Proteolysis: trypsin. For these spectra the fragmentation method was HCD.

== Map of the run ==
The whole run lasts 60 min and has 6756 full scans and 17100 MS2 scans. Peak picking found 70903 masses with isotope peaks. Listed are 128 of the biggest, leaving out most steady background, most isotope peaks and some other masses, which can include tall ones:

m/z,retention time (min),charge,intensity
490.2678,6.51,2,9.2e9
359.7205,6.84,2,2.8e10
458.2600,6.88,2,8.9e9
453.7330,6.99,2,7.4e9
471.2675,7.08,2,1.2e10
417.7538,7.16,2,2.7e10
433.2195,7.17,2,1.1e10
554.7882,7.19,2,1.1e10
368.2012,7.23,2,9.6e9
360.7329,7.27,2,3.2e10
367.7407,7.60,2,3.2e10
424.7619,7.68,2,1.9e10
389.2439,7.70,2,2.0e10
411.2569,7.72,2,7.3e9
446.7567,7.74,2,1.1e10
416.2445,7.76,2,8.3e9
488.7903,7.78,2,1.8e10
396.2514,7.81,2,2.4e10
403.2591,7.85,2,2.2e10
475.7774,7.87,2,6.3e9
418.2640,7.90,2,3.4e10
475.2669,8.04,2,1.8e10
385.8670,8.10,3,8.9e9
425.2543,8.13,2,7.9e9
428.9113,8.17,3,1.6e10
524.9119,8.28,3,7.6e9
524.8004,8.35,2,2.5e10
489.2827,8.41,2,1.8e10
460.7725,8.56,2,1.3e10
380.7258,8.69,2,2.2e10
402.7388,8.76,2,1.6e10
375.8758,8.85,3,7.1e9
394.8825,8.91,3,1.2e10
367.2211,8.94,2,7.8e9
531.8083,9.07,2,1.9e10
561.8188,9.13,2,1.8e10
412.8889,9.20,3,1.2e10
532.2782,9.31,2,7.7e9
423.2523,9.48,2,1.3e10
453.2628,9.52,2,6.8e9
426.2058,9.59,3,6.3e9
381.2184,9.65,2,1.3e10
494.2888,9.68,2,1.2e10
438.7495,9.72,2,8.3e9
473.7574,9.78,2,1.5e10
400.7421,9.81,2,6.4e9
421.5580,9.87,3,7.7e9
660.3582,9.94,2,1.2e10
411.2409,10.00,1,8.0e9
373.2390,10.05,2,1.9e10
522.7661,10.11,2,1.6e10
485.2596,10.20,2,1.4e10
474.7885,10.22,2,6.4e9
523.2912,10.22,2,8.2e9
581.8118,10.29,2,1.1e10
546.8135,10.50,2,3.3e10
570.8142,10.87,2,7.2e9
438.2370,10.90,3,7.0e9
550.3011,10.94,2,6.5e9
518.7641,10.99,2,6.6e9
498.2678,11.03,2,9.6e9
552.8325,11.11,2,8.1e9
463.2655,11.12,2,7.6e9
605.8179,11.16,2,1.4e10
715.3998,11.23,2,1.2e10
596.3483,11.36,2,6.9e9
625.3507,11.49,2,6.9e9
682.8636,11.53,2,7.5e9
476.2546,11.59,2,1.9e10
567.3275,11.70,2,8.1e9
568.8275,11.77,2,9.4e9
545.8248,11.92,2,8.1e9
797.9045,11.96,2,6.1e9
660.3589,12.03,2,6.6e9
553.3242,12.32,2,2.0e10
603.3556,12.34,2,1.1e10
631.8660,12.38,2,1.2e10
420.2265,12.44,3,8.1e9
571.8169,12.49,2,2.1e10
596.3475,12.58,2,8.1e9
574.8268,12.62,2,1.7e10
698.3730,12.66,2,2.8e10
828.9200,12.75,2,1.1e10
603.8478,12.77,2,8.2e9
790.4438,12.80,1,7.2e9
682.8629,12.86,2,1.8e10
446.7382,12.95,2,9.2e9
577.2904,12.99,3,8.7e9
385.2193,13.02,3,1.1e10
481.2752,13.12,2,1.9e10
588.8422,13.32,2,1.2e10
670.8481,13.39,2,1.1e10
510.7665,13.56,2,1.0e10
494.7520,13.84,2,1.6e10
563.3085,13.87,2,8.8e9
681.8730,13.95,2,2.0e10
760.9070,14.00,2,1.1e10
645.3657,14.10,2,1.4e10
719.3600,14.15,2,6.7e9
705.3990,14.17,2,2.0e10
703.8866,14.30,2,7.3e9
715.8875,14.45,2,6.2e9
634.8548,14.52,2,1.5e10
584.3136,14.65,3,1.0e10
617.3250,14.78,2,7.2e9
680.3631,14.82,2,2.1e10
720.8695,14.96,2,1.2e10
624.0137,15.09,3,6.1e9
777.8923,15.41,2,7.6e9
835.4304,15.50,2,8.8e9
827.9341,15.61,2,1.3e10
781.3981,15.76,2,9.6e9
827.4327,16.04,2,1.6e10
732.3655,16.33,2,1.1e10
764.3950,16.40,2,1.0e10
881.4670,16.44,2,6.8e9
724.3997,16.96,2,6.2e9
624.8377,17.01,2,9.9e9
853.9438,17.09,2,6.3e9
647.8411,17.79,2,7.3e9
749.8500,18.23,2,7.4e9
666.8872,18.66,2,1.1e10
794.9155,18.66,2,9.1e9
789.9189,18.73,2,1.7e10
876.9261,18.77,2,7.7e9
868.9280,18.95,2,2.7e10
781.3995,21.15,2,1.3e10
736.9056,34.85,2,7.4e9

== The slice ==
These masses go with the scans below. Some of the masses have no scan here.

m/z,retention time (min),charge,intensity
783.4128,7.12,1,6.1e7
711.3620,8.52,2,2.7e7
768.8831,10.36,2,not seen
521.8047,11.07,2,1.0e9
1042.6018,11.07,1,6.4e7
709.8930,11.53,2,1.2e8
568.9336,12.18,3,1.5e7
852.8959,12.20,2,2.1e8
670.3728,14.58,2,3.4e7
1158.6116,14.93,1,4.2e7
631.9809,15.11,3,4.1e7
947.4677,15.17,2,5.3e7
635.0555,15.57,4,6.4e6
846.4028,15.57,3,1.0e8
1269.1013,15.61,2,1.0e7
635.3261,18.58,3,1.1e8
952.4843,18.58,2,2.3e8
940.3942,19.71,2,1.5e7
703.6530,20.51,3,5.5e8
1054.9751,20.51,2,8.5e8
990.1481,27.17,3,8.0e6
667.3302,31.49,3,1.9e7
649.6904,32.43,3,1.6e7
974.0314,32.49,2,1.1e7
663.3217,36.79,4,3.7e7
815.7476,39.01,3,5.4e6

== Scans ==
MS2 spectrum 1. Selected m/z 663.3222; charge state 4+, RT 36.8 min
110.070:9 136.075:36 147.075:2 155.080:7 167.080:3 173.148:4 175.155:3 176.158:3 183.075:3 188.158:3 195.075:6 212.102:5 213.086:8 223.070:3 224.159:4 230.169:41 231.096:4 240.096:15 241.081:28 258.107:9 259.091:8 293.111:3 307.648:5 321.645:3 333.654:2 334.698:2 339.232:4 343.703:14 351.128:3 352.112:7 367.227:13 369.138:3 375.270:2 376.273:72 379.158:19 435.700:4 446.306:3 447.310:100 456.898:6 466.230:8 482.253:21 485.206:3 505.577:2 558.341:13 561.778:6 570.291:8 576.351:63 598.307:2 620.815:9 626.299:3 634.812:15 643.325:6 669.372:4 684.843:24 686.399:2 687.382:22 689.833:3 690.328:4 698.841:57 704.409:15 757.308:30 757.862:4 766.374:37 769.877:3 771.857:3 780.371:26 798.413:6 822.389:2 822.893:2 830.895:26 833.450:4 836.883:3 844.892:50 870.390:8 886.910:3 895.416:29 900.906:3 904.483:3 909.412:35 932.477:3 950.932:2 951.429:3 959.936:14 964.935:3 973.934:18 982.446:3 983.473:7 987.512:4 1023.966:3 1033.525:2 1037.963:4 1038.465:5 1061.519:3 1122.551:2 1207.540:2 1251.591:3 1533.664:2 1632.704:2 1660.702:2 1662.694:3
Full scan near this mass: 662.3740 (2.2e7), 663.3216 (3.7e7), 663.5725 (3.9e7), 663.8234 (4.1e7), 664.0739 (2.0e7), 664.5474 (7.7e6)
Peak labels: 376.273 = y1, 447.310 = y2, 224.159 = y2^2, 576.351 = y3, 704.409 = y4, 833.450 = y5, 367.227 = b1, 482.253 = b2, 321.645 = b3^2, 757.308 = b4, 379.158 = b4^2, 870.390 = b5, 435.700 = b5^2, 983.473 = b6, 570.291 = b7^2, 634.812 = b8^2, 698.841 = b9^2, 466.230 = b9^3, 780.371 = b10^2, 844.892 = b11^2, 909.412 = b12^2, 973.934 = b13^2, 1037.963 = b14^2, 558.341 = y3-H2O, 686.399 = y4-H2O, 687.382 = y4-NH3, 343.703 = y4-H2O^2, 1122.551 = b7-NH3, 561.778 = b7-NH3^2, 1251.591 = b8-NH3, 626.299 = b8-NH3^2, 689.833 = b9-H2O^2, 690.328 = b9-NH3^2, 771.857 = b10-NH3^2, 900.906 = b12-NH3^2, 964.935 = b13-H2O^2, 339.232 = a1, 231.096 = internal EE-CO, 240.096 = internal EQ-H2O, 241.081 = internal EE-H2O, 258.107 = internal EQ, 259.091 = internal EE, 293.111 = internal YE, 110.070 = Imm-H, 136.075 = Imm-Y, 230.169 = cleaved tag, 1038.465 = b14^2 M+1
Peptide: [TMT6plex]-HDC[Carbamidomethyl]DLLREQYEEEQEAK[TMT6plex] - confident, 99%

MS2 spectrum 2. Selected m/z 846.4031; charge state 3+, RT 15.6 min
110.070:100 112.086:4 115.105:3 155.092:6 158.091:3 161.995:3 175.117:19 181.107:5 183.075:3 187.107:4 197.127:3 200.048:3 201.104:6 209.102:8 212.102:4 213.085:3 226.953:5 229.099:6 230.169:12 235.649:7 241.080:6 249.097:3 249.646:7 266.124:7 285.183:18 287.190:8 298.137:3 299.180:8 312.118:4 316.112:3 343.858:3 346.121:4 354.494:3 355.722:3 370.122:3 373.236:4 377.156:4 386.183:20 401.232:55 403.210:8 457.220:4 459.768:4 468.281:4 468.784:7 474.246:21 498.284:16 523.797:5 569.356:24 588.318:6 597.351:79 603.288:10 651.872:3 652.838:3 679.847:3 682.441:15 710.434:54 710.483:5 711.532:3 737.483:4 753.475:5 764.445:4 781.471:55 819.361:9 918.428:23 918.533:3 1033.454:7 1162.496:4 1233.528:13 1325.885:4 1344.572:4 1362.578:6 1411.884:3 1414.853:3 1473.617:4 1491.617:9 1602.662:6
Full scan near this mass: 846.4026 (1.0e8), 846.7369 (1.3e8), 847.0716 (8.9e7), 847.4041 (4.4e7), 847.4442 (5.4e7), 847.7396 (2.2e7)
Peak labels: 175.117 = y1, 403.210 = y3, 474.246 = y4, 603.288 = y5, 819.361 = y7, 918.428 = y8, 1033.454 = y9, 1162.496 = y10, 1233.528 = y11, 1362.578 = y12, 1491.617 = y13, 287.190 = b1, 401.232 = b2, 498.284 = b3, 597.351 = b4, 710.434 = b5, 781.471 = b6, 918.533 = b7, 459.768 = b7^2, 523.797 = b8^2, 588.318 = b9^2, 652.838 = b10^2, 158.091 = y1-NH3, 386.183 = y3-NH3, 457.220 = y4-NH3, 1344.572 = y12-H2O, 1473.617 = y13-H2O, 764.445 = b6-NH3, 679.847 = b11-NH3^2, 373.236 = a2, 569.356 = a4, 682.441 = a5, 753.475 = a6, 181.107 = internal AH-CO, 187.107 = internal VS, 197.127 = internal PV, 201.104 = internal PM-CO, 209.102 = internal AH, 212.102 = internal NP, 229.099 = internal PM, 266.124 = internal HQ, 298.137 = internal EAP, 316.112 = internal AED, 346.121 = internal SEE, 110.070 = Imm-H, 112.086 = Imm-R-NH3, 230.169 = cleaved tag
Peptide: [TMT6plex]-GNPVIAHQEEAEDVSEEAPMR - confident, 99%

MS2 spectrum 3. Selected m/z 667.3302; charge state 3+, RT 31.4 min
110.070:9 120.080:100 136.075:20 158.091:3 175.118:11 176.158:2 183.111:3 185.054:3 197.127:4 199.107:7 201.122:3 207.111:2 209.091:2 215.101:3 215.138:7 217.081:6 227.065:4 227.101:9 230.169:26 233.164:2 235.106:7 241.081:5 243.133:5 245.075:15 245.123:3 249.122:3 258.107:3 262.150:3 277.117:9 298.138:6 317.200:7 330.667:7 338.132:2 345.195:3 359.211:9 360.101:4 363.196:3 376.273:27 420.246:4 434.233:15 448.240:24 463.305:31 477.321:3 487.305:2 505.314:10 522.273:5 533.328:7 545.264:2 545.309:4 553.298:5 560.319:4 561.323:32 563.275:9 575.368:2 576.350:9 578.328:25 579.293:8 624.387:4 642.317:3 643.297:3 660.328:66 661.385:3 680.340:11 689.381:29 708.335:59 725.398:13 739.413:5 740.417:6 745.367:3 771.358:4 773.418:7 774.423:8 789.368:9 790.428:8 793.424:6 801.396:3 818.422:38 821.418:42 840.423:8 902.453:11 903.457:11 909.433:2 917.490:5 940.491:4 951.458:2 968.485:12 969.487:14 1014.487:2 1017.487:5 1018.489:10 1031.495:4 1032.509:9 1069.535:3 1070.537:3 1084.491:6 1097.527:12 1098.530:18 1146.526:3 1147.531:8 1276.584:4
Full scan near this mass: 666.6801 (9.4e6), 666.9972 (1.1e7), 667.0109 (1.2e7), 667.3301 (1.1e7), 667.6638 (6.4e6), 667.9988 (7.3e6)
Peak labels: 175.118 = y1, 262.150 = y2, 363.196 = y3, 434.233 = y4, 563.275 = y5, 660.328 = y6, 330.667 = y6^2, 789.368 = y7, 902.453 = y8, 1031.495 = y9, 359.211 = b1, 522.273 = b2, 579.293 = b3, 708.335 = b4, 821.418 = b5, 968.485 = b6, 1097.527 = b7, 158.091 = y1-NH3, 245.123 = y2-NH3, 545.264 = y5-H2O, 642.317 = y6-H2O, 643.297 = y6-NH3, 771.358 = y7-H2O, 680.340 = a4, 793.424 = a5, 940.491 = a6, 1069.535 = a7, 199.107 = internal EP-CO, 209.091 = internal EP-H2O, 215.138 = internal EL-CO, 227.101 = internal EP, 243.133 = internal EL, 249.122 = internal FE-CO, 277.117 = internal FE, 298.138 = internal PEA, 120.080 = Imm-F, 136.075 = Imm-Y, 230.169 = cleaved tag, 903.457 = y8 M+1, 969.487 = b6 M+1, 1070.537 = a7 M+1, 1098.530 = b7 M+1
Peptide: [TMT6plex]-EYGELFELEPEATSR as its M+1 isotope - confident, 99%

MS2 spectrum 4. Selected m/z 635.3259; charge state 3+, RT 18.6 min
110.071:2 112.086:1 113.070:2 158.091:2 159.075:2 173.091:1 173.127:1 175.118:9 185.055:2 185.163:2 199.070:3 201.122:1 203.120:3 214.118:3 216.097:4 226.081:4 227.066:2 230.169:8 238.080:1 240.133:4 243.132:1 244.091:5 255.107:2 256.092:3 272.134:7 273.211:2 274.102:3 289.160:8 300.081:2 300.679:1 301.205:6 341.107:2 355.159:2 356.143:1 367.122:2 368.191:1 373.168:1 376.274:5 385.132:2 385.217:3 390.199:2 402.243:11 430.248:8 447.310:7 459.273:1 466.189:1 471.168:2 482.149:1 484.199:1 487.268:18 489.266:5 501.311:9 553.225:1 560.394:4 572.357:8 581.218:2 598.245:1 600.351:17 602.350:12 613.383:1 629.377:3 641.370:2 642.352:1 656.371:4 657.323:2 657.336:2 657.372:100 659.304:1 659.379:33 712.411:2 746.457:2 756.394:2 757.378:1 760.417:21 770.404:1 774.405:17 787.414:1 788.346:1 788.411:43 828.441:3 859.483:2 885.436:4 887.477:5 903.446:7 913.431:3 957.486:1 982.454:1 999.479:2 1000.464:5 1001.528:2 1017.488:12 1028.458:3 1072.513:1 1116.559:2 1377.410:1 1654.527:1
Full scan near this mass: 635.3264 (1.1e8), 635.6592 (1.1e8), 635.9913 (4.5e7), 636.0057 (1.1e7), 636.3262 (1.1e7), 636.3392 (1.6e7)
Peak labels: 175.118 = y1, 289.160 = y2, 402.243 = y3, 501.311 = y4, 659.379 = y6, 774.405 = y7, 903.446 = y8, 1017.488 = y9, 1116.559 = y10, 301.205 = b1, 430.248 = b2, 487.268 = b3, 600.351 = b4, 657.372 = b5, 788.411 = b6, 887.477 = b7, 1001.528 = b8, 158.091 = y1-NH3, 272.134 = y2-NH3, 385.217 = y3-NH3, 641.370 = y6-H2O, 642.352 = y6-NH3, 756.394 = y7-H2O, 757.378 = y7-NH3, 885.436 = y8-H2O, 999.479 = y9-H2O, 1000.464 = y9-NH3, 770.404 = b6-H2O, 273.211 = a1, 459.273 = a3, 572.357 = a4, 629.377 = a5, 760.417 = a6, 859.483 = a7, 159.075 = internal GT, 173.127 = internal TV-CO, 201.122 = internal TV, 214.118 = internal VN, 216.097 = internal NE-CO, 226.081 = internal NE-H2O, 244.091 = internal NE, 256.092 = internal DGT-H2O, 274.102 = internal DGT, 373.168 = internal DGTV, 112.086 = Imm-R-NH3, 230.169 = cleaved tag
Peptide: [TMT6plex]-AEGLGMVNEDGTVINR - confident, 99%

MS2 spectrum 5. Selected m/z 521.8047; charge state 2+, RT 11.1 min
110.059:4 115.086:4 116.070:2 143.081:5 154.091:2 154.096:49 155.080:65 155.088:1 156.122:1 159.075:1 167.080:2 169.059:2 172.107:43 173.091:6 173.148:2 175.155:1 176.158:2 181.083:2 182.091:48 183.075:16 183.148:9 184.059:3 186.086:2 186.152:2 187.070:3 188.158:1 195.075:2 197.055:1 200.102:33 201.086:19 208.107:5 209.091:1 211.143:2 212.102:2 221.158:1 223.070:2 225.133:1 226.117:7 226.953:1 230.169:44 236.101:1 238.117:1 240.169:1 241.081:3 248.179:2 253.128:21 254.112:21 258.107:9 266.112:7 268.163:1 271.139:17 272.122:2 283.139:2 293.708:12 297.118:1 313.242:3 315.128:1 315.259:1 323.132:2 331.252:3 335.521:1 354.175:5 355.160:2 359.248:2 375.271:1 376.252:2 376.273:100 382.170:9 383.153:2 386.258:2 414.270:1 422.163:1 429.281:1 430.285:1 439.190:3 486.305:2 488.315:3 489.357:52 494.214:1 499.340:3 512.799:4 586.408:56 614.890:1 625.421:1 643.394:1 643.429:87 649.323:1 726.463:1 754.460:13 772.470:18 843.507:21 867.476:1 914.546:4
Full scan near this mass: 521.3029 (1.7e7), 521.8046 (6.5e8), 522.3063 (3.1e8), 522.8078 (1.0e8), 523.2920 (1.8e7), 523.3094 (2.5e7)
Peak labels: 376.273 = y1, 489.357 = y2, 586.408 = y3, 643.429 = y4, 772.470 = y5, 843.507 = y6, 914.546 = y7, 200.102 = b2, 271.139 = b3, 359.248 = y1-NH3, 625.421 = y4-H2O, 754.460 = y5-H2O, 182.091 = b2-H2O, 183.075 = b2-NH3, 253.128 = b3-H2O, 254.112 = b3-NH3, 382.170 = b4-H2O, 383.153 = b4-NH3, 439.190 = b5-H2O, 649.323 = b7-H2O, 172.107 = a2, 512.799 = parent-H2O^2, 115.086 = internal AA-CO, 143.081 = internal AA, 155.080 = internal GP, 159.075 = internal EG-CO, 169.059 = internal EG-H2O, 173.091 = internal AE-CO, 183.148 = internal PL-CO, 187.070 = internal EG, 201.086 = internal AE, 211.143 = internal PL, 258.107 = internal AEG, 268.163 = internal GPL, 272.122 = internal AAE, 355.160 = internal AEGP, 230.169 = cleaved tag
Peptide: QAAEGPLK[TMT6plex] - confident, 99%

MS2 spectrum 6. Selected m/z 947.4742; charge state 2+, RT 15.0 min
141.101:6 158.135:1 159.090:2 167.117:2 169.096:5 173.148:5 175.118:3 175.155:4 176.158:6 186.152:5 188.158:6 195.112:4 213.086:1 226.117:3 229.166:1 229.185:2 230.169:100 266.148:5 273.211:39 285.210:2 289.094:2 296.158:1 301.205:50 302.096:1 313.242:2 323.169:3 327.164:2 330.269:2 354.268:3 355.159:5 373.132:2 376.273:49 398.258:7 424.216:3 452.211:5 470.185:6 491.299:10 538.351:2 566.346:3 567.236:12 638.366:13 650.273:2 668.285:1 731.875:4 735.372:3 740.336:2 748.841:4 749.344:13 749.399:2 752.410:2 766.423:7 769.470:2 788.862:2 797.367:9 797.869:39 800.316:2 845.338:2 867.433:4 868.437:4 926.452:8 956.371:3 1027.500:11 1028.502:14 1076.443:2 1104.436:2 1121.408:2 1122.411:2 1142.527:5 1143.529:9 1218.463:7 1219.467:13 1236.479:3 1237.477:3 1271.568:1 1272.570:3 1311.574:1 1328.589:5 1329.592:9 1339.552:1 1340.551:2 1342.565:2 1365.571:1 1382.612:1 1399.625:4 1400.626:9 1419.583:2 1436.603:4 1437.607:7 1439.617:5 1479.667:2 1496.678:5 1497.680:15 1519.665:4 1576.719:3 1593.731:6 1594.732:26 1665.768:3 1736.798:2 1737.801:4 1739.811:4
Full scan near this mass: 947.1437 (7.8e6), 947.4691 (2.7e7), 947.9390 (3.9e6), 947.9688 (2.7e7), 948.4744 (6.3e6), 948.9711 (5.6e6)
Peak labels: 376.273 = y1, 491.299 = y2, 638.366 = y3, 766.423 = y4, 926.452 = y5, 1027.500 = y6, 1142.527 = y7, 1271.568 = y8, 1328.589 = y9, 1399.625 = y10, 1496.678 = y11, 748.841 = y11^2, 1593.731 = y12, 797.367 = y12^2, 301.205 = b1, 398.258 = b2, 566.346 = b4, 752.410 = b6, 867.433 = b7, 749.399 = y4-NH3, 1311.574 = y9-NH3, 1382.612 = y10-NH3, 740.336 = y11-NH3^2, 788.862 = y12-NH3^2, 273.211 = a1, 538.351 = a4, 226.117 = internal PAG, 266.148 = internal PPA, 302.096 = internal GED, 323.169 = internal PPAG, 355.159 = internal PAGE, 373.132 = internal AGED, 452.211 = internal PPAGE, 470.185 = internal PAGED, 567.236 = internal PPAGED, 230.169 = cleaved tag, 868.437 = b7 M+1
Peptide: [TMT6plex]-APPAGEDTC[Carbamidomethyl]QFDK[TMT6plex] - probable, 90%

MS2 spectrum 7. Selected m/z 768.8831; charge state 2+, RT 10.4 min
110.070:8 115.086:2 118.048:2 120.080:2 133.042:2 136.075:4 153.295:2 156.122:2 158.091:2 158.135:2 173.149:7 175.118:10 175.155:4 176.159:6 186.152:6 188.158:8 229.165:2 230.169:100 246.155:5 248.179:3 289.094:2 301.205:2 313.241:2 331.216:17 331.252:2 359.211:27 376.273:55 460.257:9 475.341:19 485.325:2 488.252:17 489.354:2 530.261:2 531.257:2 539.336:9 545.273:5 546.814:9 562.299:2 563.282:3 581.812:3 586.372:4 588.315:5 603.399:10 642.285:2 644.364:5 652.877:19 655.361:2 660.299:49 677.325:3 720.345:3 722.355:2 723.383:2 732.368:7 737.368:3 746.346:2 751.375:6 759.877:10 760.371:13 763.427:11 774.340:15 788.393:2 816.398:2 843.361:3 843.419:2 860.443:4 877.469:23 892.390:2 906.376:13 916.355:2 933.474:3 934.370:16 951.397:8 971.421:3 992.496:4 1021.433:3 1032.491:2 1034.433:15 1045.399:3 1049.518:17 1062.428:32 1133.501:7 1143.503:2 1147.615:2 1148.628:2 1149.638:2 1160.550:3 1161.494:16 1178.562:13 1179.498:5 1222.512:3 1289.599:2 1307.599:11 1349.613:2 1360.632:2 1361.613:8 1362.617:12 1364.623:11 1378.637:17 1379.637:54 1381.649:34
Peak labels: 376.273 = y1, 475.341 = y2, 603.399 = y3, 763.427 = y4, 877.469 = y5, 992.496 = y6, 1049.518 = y7, 1178.562 = y8, 359.211 = b1, 488.252 = b2, 545.273 = b3, 660.299 = b4, 774.340 = b5, 934.370 = b6, 1062.428 = b7, 1161.494 = b8, 586.372 = y3-NH3, 860.443 = y5-NH3, 1032.491 = y7-NH3, 1160.550 = y8-H2O, 642.285 = b4-H2O, 916.355 = b6-H2O, 1045.399 = b7-NH3, 331.216 = a1, 460.257 = a2, 746.346 = a5, 906.376 = a6, 1034.433 = a7, 1133.501 = a8, 759.877 = parent-H2O^2, 760.371 = parent-NH3^2, 289.094 = internal C[Carbamidomethyl]Q, 133.042 = Imm-C(cam), 230.169 = cleaved tag
Peptide: [TMT6plex]-EEGDNC[Carbamidomethyl]QVK[TMT6plex] - confident, 99%

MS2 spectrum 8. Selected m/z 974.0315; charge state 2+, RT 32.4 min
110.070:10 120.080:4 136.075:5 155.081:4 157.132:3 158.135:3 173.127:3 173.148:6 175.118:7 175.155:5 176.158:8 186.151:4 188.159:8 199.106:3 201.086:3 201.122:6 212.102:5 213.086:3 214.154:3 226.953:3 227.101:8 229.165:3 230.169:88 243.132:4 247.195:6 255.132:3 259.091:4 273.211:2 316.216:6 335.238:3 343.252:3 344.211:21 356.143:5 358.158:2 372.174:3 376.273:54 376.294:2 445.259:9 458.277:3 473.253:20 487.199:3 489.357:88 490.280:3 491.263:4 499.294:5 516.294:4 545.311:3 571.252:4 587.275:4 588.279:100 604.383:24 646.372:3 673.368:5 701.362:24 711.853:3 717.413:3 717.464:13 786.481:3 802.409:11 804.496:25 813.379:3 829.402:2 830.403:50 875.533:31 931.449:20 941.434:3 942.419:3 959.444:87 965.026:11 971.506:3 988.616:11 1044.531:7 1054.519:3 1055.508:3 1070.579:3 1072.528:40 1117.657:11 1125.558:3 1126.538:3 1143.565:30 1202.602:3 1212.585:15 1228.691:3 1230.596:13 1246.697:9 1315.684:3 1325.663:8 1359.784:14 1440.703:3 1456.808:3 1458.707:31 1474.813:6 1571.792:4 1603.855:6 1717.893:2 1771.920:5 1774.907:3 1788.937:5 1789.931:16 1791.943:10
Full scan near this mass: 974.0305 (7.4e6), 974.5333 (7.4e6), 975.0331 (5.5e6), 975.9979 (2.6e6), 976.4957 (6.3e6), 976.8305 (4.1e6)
Peak labels: 376.273 = y1, 489.357 = y2, 604.383 = y3, 717.464 = y4, 804.496 = y5, 875.533 = y6, 988.616 = y7, 1117.657 = y8, 1246.697 = y9, 1359.784 = y10, 1474.813 = y11, 1603.855 = y12, 344.211 = b1, 473.253 = b2, 588.279 = b3, 701.362 = b4, 830.403 = b5, 959.444 = b6, 1072.528 = b7, 1143.565 = b8, 1230.596 = b9, 1458.707 = b11, 1571.792 = b12, 786.481 = y5-H2O, 1228.691 = y9-H2O, 1456.808 = y11-H2O, 571.252 = b3-NH3, 813.379 = b5-NH3, 941.434 = b6-H2O, 942.419 = b6-NH3, 1054.519 = b7-H2O, 1055.508 = b7-NH3, 1125.558 = b8-H2O, 1126.538 = b8-NH3, 1212.585 = b9-H2O, 1325.663 = b10-H2O, 1440.703 = b11-H2O, 316.216 = a1, 445.259 = a2, 673.368 = a4, 802.409 = a5, 931.449 = a6, 1044.531 = a7, 1202.602 = a9, 965.026 = parent-H2O^2, 173.127 = internal SI-CO, 201.122 = internal SI, 243.132 = internal LE, 259.091 = internal EE, 358.158 = internal EDL, 372.174 = internal LEE, 487.199 = internal EDLE, 230.169 = cleaved tag
Peptide: [TMT6plex]-NEDLEEIASIDLK[TMT6plex] - confident, 99%

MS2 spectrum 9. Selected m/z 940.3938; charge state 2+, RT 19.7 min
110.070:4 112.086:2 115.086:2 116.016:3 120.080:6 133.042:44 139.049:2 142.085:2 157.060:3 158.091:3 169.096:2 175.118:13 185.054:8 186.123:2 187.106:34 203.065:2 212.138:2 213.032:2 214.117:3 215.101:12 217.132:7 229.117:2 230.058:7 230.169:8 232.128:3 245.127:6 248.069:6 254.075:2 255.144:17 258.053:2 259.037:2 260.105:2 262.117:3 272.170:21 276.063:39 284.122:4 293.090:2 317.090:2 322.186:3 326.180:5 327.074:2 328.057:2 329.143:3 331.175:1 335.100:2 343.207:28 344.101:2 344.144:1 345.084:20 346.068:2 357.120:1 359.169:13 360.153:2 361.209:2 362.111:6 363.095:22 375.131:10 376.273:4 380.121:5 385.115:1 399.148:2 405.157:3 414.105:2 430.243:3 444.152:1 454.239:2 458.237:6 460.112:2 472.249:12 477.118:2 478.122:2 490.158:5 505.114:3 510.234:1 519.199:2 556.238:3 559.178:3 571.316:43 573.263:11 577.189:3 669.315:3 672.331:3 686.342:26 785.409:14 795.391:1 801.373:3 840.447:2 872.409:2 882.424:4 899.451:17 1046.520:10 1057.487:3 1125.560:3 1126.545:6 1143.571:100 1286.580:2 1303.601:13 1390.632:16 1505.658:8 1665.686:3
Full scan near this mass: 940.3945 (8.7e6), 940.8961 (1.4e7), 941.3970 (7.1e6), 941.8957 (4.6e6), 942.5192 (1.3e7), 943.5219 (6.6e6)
Peak labels: 175.118 = y1, 272.170 = y2, 343.207 = y3, 472.249 = y4, 571.316 = y5, 686.342 = y6, 785.409 = y7, 899.451 = y8, 1046.520 = y9, 1143.571 = y10, 1303.601 = y11, 1390.632 = y12, 1505.658 = y13, 1665.686 = y14, 215.101 = b2, 375.131 = b3, 490.158 = b4, 577.189 = b5, 158.091 = y1-NH3, 255.144 = y2-NH3, 326.180 = y3-NH3, 454.239 = y4-H2O, 669.315 = y6-NH3, 882.424 = y8-NH3, 1125.560 = y10-H2O, 1126.545 = y10-NH3, 1286.580 = y11-NH3, 357.120 = b3-H2O, 559.178 = b5-H2O, 187.106 = a2, 169.096 = internal AP, 185.054 = internal DS-H2O, 186.123 = internal NV-CO, 203.065 = internal DS, 214.117 = internal NV, 217.132 = internal PF-CO, 229.117 = internal VE, 230.058 = internal SC[Carbamidomethyl]-H2O, 245.127 = internal PF, 248.069 = internal SC[Carbamidomethyl], 260.105 = internal VC[Carbamidomethyl], 262.117 = internal FN, 276.063 = internal C[Carbamidomethyl]D, 329.143 = internal NVD, 344.144 = internal DVE, 345.084 = internal C[Carbamidomethyl]DS-H2O, 359.169 = internal PFN, 363.095 = internal C[Carbamidomethyl]DS, 405.157 = internal C[Carbamidomethyl]PF, 458.237 = internal PFNV, 519.199 = internal C[Carbamidomethyl]PFN, 573.263 = internal PFNVD, 672.331 = internal PFNVDV, 112.086 = Imm-R-NH3, 120.080 = Imm-F, 133.042 = Imm-C(cam)
Peptide: DVC[Carbamidomethyl]DSC[Carbamidomethyl]PFNVDVEAPR - confident, 99%

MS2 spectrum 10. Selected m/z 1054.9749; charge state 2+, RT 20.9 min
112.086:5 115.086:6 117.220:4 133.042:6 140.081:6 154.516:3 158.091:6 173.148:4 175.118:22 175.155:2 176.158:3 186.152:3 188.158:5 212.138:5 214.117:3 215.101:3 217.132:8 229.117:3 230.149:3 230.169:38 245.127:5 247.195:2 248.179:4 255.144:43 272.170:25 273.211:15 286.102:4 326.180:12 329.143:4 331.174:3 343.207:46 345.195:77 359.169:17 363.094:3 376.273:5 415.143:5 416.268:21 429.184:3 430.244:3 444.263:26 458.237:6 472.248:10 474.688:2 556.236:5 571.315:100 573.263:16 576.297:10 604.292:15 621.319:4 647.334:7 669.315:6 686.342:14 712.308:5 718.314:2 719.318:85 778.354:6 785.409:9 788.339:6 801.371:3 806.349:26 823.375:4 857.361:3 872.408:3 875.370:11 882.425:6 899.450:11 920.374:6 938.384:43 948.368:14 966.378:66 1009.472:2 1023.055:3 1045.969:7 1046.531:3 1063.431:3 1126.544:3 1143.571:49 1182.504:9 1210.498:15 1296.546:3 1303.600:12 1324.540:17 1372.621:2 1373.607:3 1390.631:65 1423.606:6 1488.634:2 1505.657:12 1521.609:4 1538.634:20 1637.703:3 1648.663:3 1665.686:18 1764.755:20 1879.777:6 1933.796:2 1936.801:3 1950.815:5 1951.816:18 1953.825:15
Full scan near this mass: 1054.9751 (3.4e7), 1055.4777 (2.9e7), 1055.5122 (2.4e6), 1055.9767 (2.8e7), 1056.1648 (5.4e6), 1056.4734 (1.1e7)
Compared with scan 9, the neutral mass is about 229.16 Da heavier. The peaks in common include that scan's y6, y7, y8, y10, y11, y12, y13 and y14. Shifted by that mass: that scan's b2 to 444.263, b3 to 604.292, b4 to 719.318, b5 to 806.349.
Peak labels: 175.118 = y1, 272.170 = y2, 343.207 = y3, 472.248 = y4, 571.315 = y5, 686.342 = y6, 785.409 = y7, 899.450 = y8, 1143.571 = y10, 1303.600 = y11, 1390.631 = y12, 1505.657 = y13, 1665.686 = y14, 1764.755 = y15, 345.195 = b1, 444.263 = b2, 604.292 = b3, 719.318 = b4, 806.349 = b5, 966.378 = b6, 1063.431 = b7, 1210.498 = b8, 1324.540 = b9, 1423.606 = b10, 1538.634 = b11, 1637.703 = b12, 158.091 = y1-NH3, 255.144 = y2-NH3, 326.180 = y3-NH3, 669.315 = y6-NH3, 882.425 = y8-NH3, 1126.544 = y10-NH3, 1372.621 = y12-H2O, 1373.607 = y12-NH3, 1488.634 = y13-NH3, 1648.663 = y14-NH3, 788.339 = b5-H2O, 948.368 = b6-H2O, 1521.609 = b11-NH3, 416.268 = a2, 576.297 = a3, 778.354 = a5, 938.384 = a6, 1182.504 = a8, 1296.546 = a9, 1045.969 = parent-H2O^2, 214.117 = internal NV, 215.101 = internal VD, 217.132 = internal PF-CO, 229.117 = internal VE, 245.127 = internal PF, 329.143 = internal NVD, 359.169 = internal PFN, 363.094 = internal C[Carbamidomethyl]DS, 458.237 = internal PFNV, 573.263 = internal PFNVD, 112.086 = Imm-R-NH3, 133.042 = Imm-C(cam), 230.169 = cleaved tag
Peptide: [TMT6plex]-DVC[Carbamidomethyl]DSC[Carbamidomethyl]PFNVDVEAPR - confident, 99%

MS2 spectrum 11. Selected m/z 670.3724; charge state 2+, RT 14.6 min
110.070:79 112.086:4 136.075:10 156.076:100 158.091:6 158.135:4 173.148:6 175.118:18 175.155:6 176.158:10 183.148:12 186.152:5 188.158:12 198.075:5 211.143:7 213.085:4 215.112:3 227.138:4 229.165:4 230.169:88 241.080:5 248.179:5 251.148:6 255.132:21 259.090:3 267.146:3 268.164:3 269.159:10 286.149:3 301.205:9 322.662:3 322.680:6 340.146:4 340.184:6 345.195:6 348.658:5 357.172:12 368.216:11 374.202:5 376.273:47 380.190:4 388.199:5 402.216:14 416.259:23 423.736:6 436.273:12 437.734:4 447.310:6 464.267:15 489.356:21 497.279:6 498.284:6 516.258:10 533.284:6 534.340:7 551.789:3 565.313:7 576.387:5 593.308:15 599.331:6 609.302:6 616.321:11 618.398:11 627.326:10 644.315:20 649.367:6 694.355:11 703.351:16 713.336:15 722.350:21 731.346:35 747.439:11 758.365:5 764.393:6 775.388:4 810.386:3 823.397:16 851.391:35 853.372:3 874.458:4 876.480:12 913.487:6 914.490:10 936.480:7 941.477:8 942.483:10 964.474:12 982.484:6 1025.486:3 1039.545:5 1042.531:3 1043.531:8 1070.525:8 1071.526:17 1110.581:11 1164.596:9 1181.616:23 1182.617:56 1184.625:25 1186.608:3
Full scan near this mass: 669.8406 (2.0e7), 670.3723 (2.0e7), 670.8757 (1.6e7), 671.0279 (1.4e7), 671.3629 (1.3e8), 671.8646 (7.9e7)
Peak labels: 376.273 = y1, 489.356 = y2, 618.398 = y3, 747.439 = y4, 876.480 = y5, 464.267 = b2, 593.308 = b3, 722.350 = b4, 851.391 = b5, 964.474 = b6, 436.273 = a2, 565.313 = a3, 694.355 = a4, 823.397 = a5, 936.480 = a6, 230.169 = cleaved tag
Peptide: [TMT6plex]-FSQ[Deamidated]EEIK[TMT6plex] - probable, 85%; alternatively [TMT6plex]-FSEEELK[TMT6plex] - unlikely, 10%

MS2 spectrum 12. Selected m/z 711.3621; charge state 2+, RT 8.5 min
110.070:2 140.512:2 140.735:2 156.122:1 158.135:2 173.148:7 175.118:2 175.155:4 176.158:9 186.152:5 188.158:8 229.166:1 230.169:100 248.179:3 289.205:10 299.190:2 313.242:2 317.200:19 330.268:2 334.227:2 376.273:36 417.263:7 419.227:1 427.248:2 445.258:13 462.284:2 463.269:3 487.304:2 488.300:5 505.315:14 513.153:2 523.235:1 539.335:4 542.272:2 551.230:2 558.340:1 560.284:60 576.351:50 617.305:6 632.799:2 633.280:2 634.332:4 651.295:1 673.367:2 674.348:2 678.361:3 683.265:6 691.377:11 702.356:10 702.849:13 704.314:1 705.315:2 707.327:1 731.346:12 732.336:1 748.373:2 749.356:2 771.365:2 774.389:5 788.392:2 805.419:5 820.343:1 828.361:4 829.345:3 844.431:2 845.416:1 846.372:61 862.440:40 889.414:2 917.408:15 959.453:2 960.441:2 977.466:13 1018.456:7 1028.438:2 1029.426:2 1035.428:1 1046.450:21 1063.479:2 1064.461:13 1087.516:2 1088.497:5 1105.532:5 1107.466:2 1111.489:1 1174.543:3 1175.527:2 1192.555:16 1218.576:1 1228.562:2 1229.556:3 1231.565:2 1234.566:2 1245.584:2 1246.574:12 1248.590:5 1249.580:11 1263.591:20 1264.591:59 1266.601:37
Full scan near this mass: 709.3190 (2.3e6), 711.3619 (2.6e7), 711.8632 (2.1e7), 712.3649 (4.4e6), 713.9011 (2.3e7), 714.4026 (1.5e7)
Peak labels: 376.273 = y1, 505.315 = y2, 576.351 = y3, 691.377 = y4, 805.419 = y5, 862.440 = y6, 977.466 = y7, 1105.532 = y8, 317.200 = b1, 445.258 = b2, 560.284 = b3, 617.305 = b4, 731.346 = b5, 846.372 = b6, 917.408 = b7, 1046.450 = b8, 487.304 = y2-H2O, 558.340 = y3-H2O, 673.367 = y4-H2O, 674.348 = y4-NH3, 788.392 = y5-NH3, 844.431 = y6-H2O, 845.416 = y6-NH3, 959.453 = y7-H2O, 960.441 = y7-NH3, 1087.516 = y8-H2O, 1088.497 = y8-NH3, 427.248 = b2-H2O, 542.272 = b3-H2O, 828.361 = b6-H2O, 829.345 = b6-NH3, 1028.438 = b8-H2O, 1029.426 = b8-NH3, 289.205 = a1, 417.263 = a2, 889.414 = a7, 1018.456 = a8, 702.356 = parent-H2O^2, 702.849 = parent-NH3^2, 230.169 = cleaved tag
Peptide: [TMT6plex]-SQDGNDAEK[TMT6plex] - confident, 99%

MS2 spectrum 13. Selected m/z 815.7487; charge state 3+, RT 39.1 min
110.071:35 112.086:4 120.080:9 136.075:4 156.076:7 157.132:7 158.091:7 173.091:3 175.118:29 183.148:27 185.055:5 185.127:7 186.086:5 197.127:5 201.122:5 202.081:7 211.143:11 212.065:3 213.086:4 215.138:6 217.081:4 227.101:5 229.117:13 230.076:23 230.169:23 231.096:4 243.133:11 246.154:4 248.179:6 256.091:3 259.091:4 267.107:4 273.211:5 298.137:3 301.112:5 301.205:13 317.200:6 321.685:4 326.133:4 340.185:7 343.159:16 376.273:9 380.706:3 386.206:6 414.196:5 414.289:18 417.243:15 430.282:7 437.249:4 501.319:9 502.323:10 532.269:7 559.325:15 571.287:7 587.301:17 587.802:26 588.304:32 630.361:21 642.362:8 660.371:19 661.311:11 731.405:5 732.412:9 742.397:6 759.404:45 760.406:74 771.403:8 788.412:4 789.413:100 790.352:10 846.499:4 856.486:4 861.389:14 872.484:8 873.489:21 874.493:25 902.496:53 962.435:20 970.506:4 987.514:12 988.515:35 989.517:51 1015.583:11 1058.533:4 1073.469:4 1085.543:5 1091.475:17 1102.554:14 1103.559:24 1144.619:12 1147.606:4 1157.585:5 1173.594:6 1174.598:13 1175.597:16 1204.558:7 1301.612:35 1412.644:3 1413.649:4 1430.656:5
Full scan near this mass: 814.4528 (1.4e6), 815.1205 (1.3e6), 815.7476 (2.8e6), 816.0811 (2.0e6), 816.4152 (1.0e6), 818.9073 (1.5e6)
Peak labels: 175.118 = y1, 417.243 = y3, 532.269 = y4, 661.311 = y5, 790.352 = y6, 861.389 = y7, 962.435 = y8, 1091.475 = y9, 1204.558 = y10, 1301.612 = y11, 1430.656 = y12, 317.200 = b1, 430.282 = b2, 559.325 = b3, 660.371 = b4, 789.413 = b5, 902.496 = b6, 1015.583 = b7, 1144.619 = b8, 158.091 = y1-NH3, 1073.469 = y9-H2O, 1412.644 = y12-H2O, 642.362 = b4-H2O, 771.403 = b5-H2O, 340.185 = internal IEP, 112.086 = Imm-R-NH3, 230.169 = cleaved tag, 1413.649 = y12-H2O M+1
Peptide: [TMT6plex]-SLETEIIEPLETAEEDLER - confident, 99%

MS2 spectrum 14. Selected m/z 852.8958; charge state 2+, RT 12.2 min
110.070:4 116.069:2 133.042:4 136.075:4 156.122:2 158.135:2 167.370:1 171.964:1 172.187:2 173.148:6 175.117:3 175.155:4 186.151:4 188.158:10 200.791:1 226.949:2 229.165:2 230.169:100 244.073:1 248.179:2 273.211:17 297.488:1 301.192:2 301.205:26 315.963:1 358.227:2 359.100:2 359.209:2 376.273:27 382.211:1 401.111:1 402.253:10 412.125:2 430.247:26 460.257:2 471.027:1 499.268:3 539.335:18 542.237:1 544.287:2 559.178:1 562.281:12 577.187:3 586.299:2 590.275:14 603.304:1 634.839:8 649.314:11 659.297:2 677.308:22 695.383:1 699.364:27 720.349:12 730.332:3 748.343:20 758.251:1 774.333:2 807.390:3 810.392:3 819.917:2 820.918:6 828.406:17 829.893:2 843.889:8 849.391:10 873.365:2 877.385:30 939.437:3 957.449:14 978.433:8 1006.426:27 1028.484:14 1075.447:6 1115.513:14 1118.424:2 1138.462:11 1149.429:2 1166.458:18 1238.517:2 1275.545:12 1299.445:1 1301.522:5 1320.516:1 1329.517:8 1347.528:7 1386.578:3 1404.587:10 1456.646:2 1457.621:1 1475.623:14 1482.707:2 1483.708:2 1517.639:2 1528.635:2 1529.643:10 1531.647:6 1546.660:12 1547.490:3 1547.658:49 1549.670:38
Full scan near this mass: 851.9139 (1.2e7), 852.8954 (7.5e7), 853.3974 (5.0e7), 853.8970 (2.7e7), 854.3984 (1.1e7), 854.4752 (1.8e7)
Peak labels: 376.273 = y1, 539.335 = y2, 699.364 = y3, 828.406 = y4, 957.449 = y5, 1028.484 = y6, 1115.513 = y7, 1275.545 = y8, 1404.587 = y9, 301.205 = b1, 430.247 = b2, 590.275 = b3, 677.308 = b4, 748.343 = b5, 877.385 = b6, 1006.426 = b7, 1166.458 = b8, 1329.517 = b9, 810.392 = y4-H2O, 939.437 = y5-H2O, 1386.578 = y9-H2O, 659.297 = b4-H2O, 730.332 = b5-H2O, 273.211 = a1, 402.253 = a2, 562.281 = a3, 649.314 = a4, 720.349 = a5, 849.391 = a6, 978.433 = a7, 1138.462 = a8, 1301.522 = a9, 843.889 = parent-H2O^2, 133.042 = Imm-C(cam), 136.075 = Imm-Y, 230.169 = cleaved tag
Peptide: [TMT6plex]-AEC[Carbamidomethyl]SAEEC[Carbamidomethyl]YK[TMT6plex] - confident, 99%

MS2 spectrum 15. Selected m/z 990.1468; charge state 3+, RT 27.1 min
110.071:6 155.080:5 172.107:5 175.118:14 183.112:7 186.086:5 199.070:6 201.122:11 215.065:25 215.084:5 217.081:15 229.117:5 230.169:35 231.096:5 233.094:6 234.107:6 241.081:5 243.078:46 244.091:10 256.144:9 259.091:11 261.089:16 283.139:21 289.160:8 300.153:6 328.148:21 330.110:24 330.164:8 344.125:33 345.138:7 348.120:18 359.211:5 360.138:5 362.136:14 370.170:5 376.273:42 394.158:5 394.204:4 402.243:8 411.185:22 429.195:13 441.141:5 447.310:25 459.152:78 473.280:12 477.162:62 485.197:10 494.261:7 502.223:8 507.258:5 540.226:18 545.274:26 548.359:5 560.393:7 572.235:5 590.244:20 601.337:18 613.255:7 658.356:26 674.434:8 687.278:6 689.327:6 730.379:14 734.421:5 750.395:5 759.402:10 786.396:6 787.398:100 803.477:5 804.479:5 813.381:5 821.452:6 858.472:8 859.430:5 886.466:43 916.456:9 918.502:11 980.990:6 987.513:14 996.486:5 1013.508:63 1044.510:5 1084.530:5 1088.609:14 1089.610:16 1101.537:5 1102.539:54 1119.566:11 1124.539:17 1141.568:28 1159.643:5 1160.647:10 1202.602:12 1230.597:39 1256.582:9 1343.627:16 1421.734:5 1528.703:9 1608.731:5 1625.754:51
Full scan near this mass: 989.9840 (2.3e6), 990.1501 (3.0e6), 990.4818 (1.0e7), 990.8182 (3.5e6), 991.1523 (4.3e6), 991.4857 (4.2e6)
Peak labels: 175.118 = y1, 289.160 = y2, 402.243 = y3, 473.280 = y4, 601.337 = y5, 730.379 = y6, 916.456 = y7, 1013.508 = y8, 507.258 = y8^2, 1141.568 = y9, 1256.582 = y10, 1343.627 = y11, 1528.703 = y13, 1625.754 = y14, 813.381 = y14^2, 359.211 = b1, 545.274 = b3, 658.356 = b4, 787.398 = b5, 886.466 = b6, 987.513 = b7, 1102.539 = b8, 1230.597 = b9, 996.486 = y8-NH3, 1124.539 = y9-NH3, 1608.731 = y14-NH3, 1084.530 = b8-H2O, 759.402 = a5, 858.472 = a6, 1202.602 = a9, 283.139 = internal PGQ, 300.153 = internal GEL, 330.164 = internal EVT, 345.138 = internal TDQ, 370.170 = internal PGQS, 429.195 = internal GELE, 485.197 = internal PGQSD, 613.255 = internal PGQSDQ, 230.169 = cleaved tag
Peptide: [TMT6plex]-EGELEVTDQLPGQSDQPWEQALNR - confident, 99%

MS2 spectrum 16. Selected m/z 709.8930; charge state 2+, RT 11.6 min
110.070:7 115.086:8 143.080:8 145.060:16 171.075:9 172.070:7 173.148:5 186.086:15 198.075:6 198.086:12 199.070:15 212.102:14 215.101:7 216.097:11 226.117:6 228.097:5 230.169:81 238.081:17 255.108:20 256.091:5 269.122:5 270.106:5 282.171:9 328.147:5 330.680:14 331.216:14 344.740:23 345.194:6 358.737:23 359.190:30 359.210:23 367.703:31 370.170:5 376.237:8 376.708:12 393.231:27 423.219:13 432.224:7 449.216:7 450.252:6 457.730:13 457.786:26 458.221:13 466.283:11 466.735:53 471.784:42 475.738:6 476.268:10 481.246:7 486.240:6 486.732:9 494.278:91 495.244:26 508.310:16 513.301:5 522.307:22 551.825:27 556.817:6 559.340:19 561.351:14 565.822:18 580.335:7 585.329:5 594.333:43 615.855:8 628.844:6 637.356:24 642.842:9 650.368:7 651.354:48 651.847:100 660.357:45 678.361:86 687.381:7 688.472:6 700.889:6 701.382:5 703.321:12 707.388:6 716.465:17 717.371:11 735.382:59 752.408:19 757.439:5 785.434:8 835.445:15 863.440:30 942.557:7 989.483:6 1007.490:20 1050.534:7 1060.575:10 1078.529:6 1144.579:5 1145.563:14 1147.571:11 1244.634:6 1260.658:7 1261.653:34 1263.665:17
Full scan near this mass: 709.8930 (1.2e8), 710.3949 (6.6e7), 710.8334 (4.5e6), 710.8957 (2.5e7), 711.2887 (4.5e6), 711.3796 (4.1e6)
Peak labels: 703.321 = y7, 1060.575 = y8, 359.210 = b1, 716.465 = b2, 942.557 = b4, 471.784 = b4^2, 522.307 = b5^2, 565.822 = b6^2, 594.333 = b7^2, 651.354 = b8^2, 215.101 = y2-NH3, 513.301 = b5-H2O^2, 556.817 = b6-H2O^2, 585.329 = b7-H2O^2, 642.842 = b8-NH3^2, 331.216 = a1, 688.472 = a2, 700.889 = parent-H2O^2, 701.382 = parent-NH3^2, 230.169 = cleaved tag
Peptide: [TMT6plex]-EK[TMT6plex]PETSGNV - confident, 99%

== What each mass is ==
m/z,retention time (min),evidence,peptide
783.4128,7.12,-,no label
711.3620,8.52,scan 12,[TMT6plex]-SQDGNDAEK[TMT6plex]
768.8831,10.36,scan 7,[TMT6plex]-EEGDNC[Carbamidomethyl]QVK[TMT6plex]
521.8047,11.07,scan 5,QAAEGPLK[TMT6plex]
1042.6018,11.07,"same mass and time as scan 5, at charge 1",QAAEGPLK[TMT6plex]
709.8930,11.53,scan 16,[TMT6plex]-EK[TMT6plex]PETSGNV
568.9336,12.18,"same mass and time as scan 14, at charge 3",[TMT6plex]-AEC[Carbamidomethyl]SAEEC[Carbamidomethyl]YK[TMT6plex]
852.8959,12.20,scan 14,[TMT6plex]-AEC[Carbamidomethyl]SAEEC[Carbamidomethyl]YK[TMT6plex]
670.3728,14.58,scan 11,[TMT6plex]-FSQ[Deamidated]EEIK[TMT6plex]
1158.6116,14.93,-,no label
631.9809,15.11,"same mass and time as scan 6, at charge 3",[TMT6plex]-APPAGEDTC[Carbamidomethyl]QFDK[TMT6plex]
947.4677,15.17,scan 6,[TMT6plex]-APPAGEDTC[Carbamidomethyl]QFDK[TMT6plex]
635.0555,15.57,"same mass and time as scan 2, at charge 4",[TMT6plex]-GNPVIAHQEEAEDVSEEAPMR
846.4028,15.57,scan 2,[TMT6plex]-GNPVIAHQEEAEDVSEEAPMR
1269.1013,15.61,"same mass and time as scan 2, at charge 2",[TMT6plex]-GNPVIAHQEEAEDVSEEAPMR
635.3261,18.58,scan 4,[TMT6plex]-AEGLGMVNEDGTVINR
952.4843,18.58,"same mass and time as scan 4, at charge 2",[TMT6plex]-AEGLGMVNEDGTVINR
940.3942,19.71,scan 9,DVC[Carbamidomethyl]DSC[Carbamidomethyl]PFNVDVEAPR
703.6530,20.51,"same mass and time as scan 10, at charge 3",[TMT6plex]-DVC[Carbamidomethyl]DSC[Carbamidomethyl]PFNVDVEAPR
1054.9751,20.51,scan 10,[TMT6plex]-DVC[Carbamidomethyl]DSC[Carbamidomethyl]PFNVDVEAPR
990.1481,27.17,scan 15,[TMT6plex]-EGELEVTDQLPGQSDQPWEQALNR
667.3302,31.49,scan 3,[TMT6plex]-EYGELFELEPEATSR as its M+1 isotope
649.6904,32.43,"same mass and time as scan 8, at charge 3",[TMT6plex]-NEDLEEIASIDLK[TMT6plex]
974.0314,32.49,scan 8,[TMT6plex]-NEDLEEIASIDLK[TMT6plex]
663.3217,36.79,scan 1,[TMT6plex]-HDC[Carbamidomethyl]DLLREQYEEEQEAK[TMT6plex]
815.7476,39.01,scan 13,[TMT6plex]-SLETEIIEPLETAEEDLER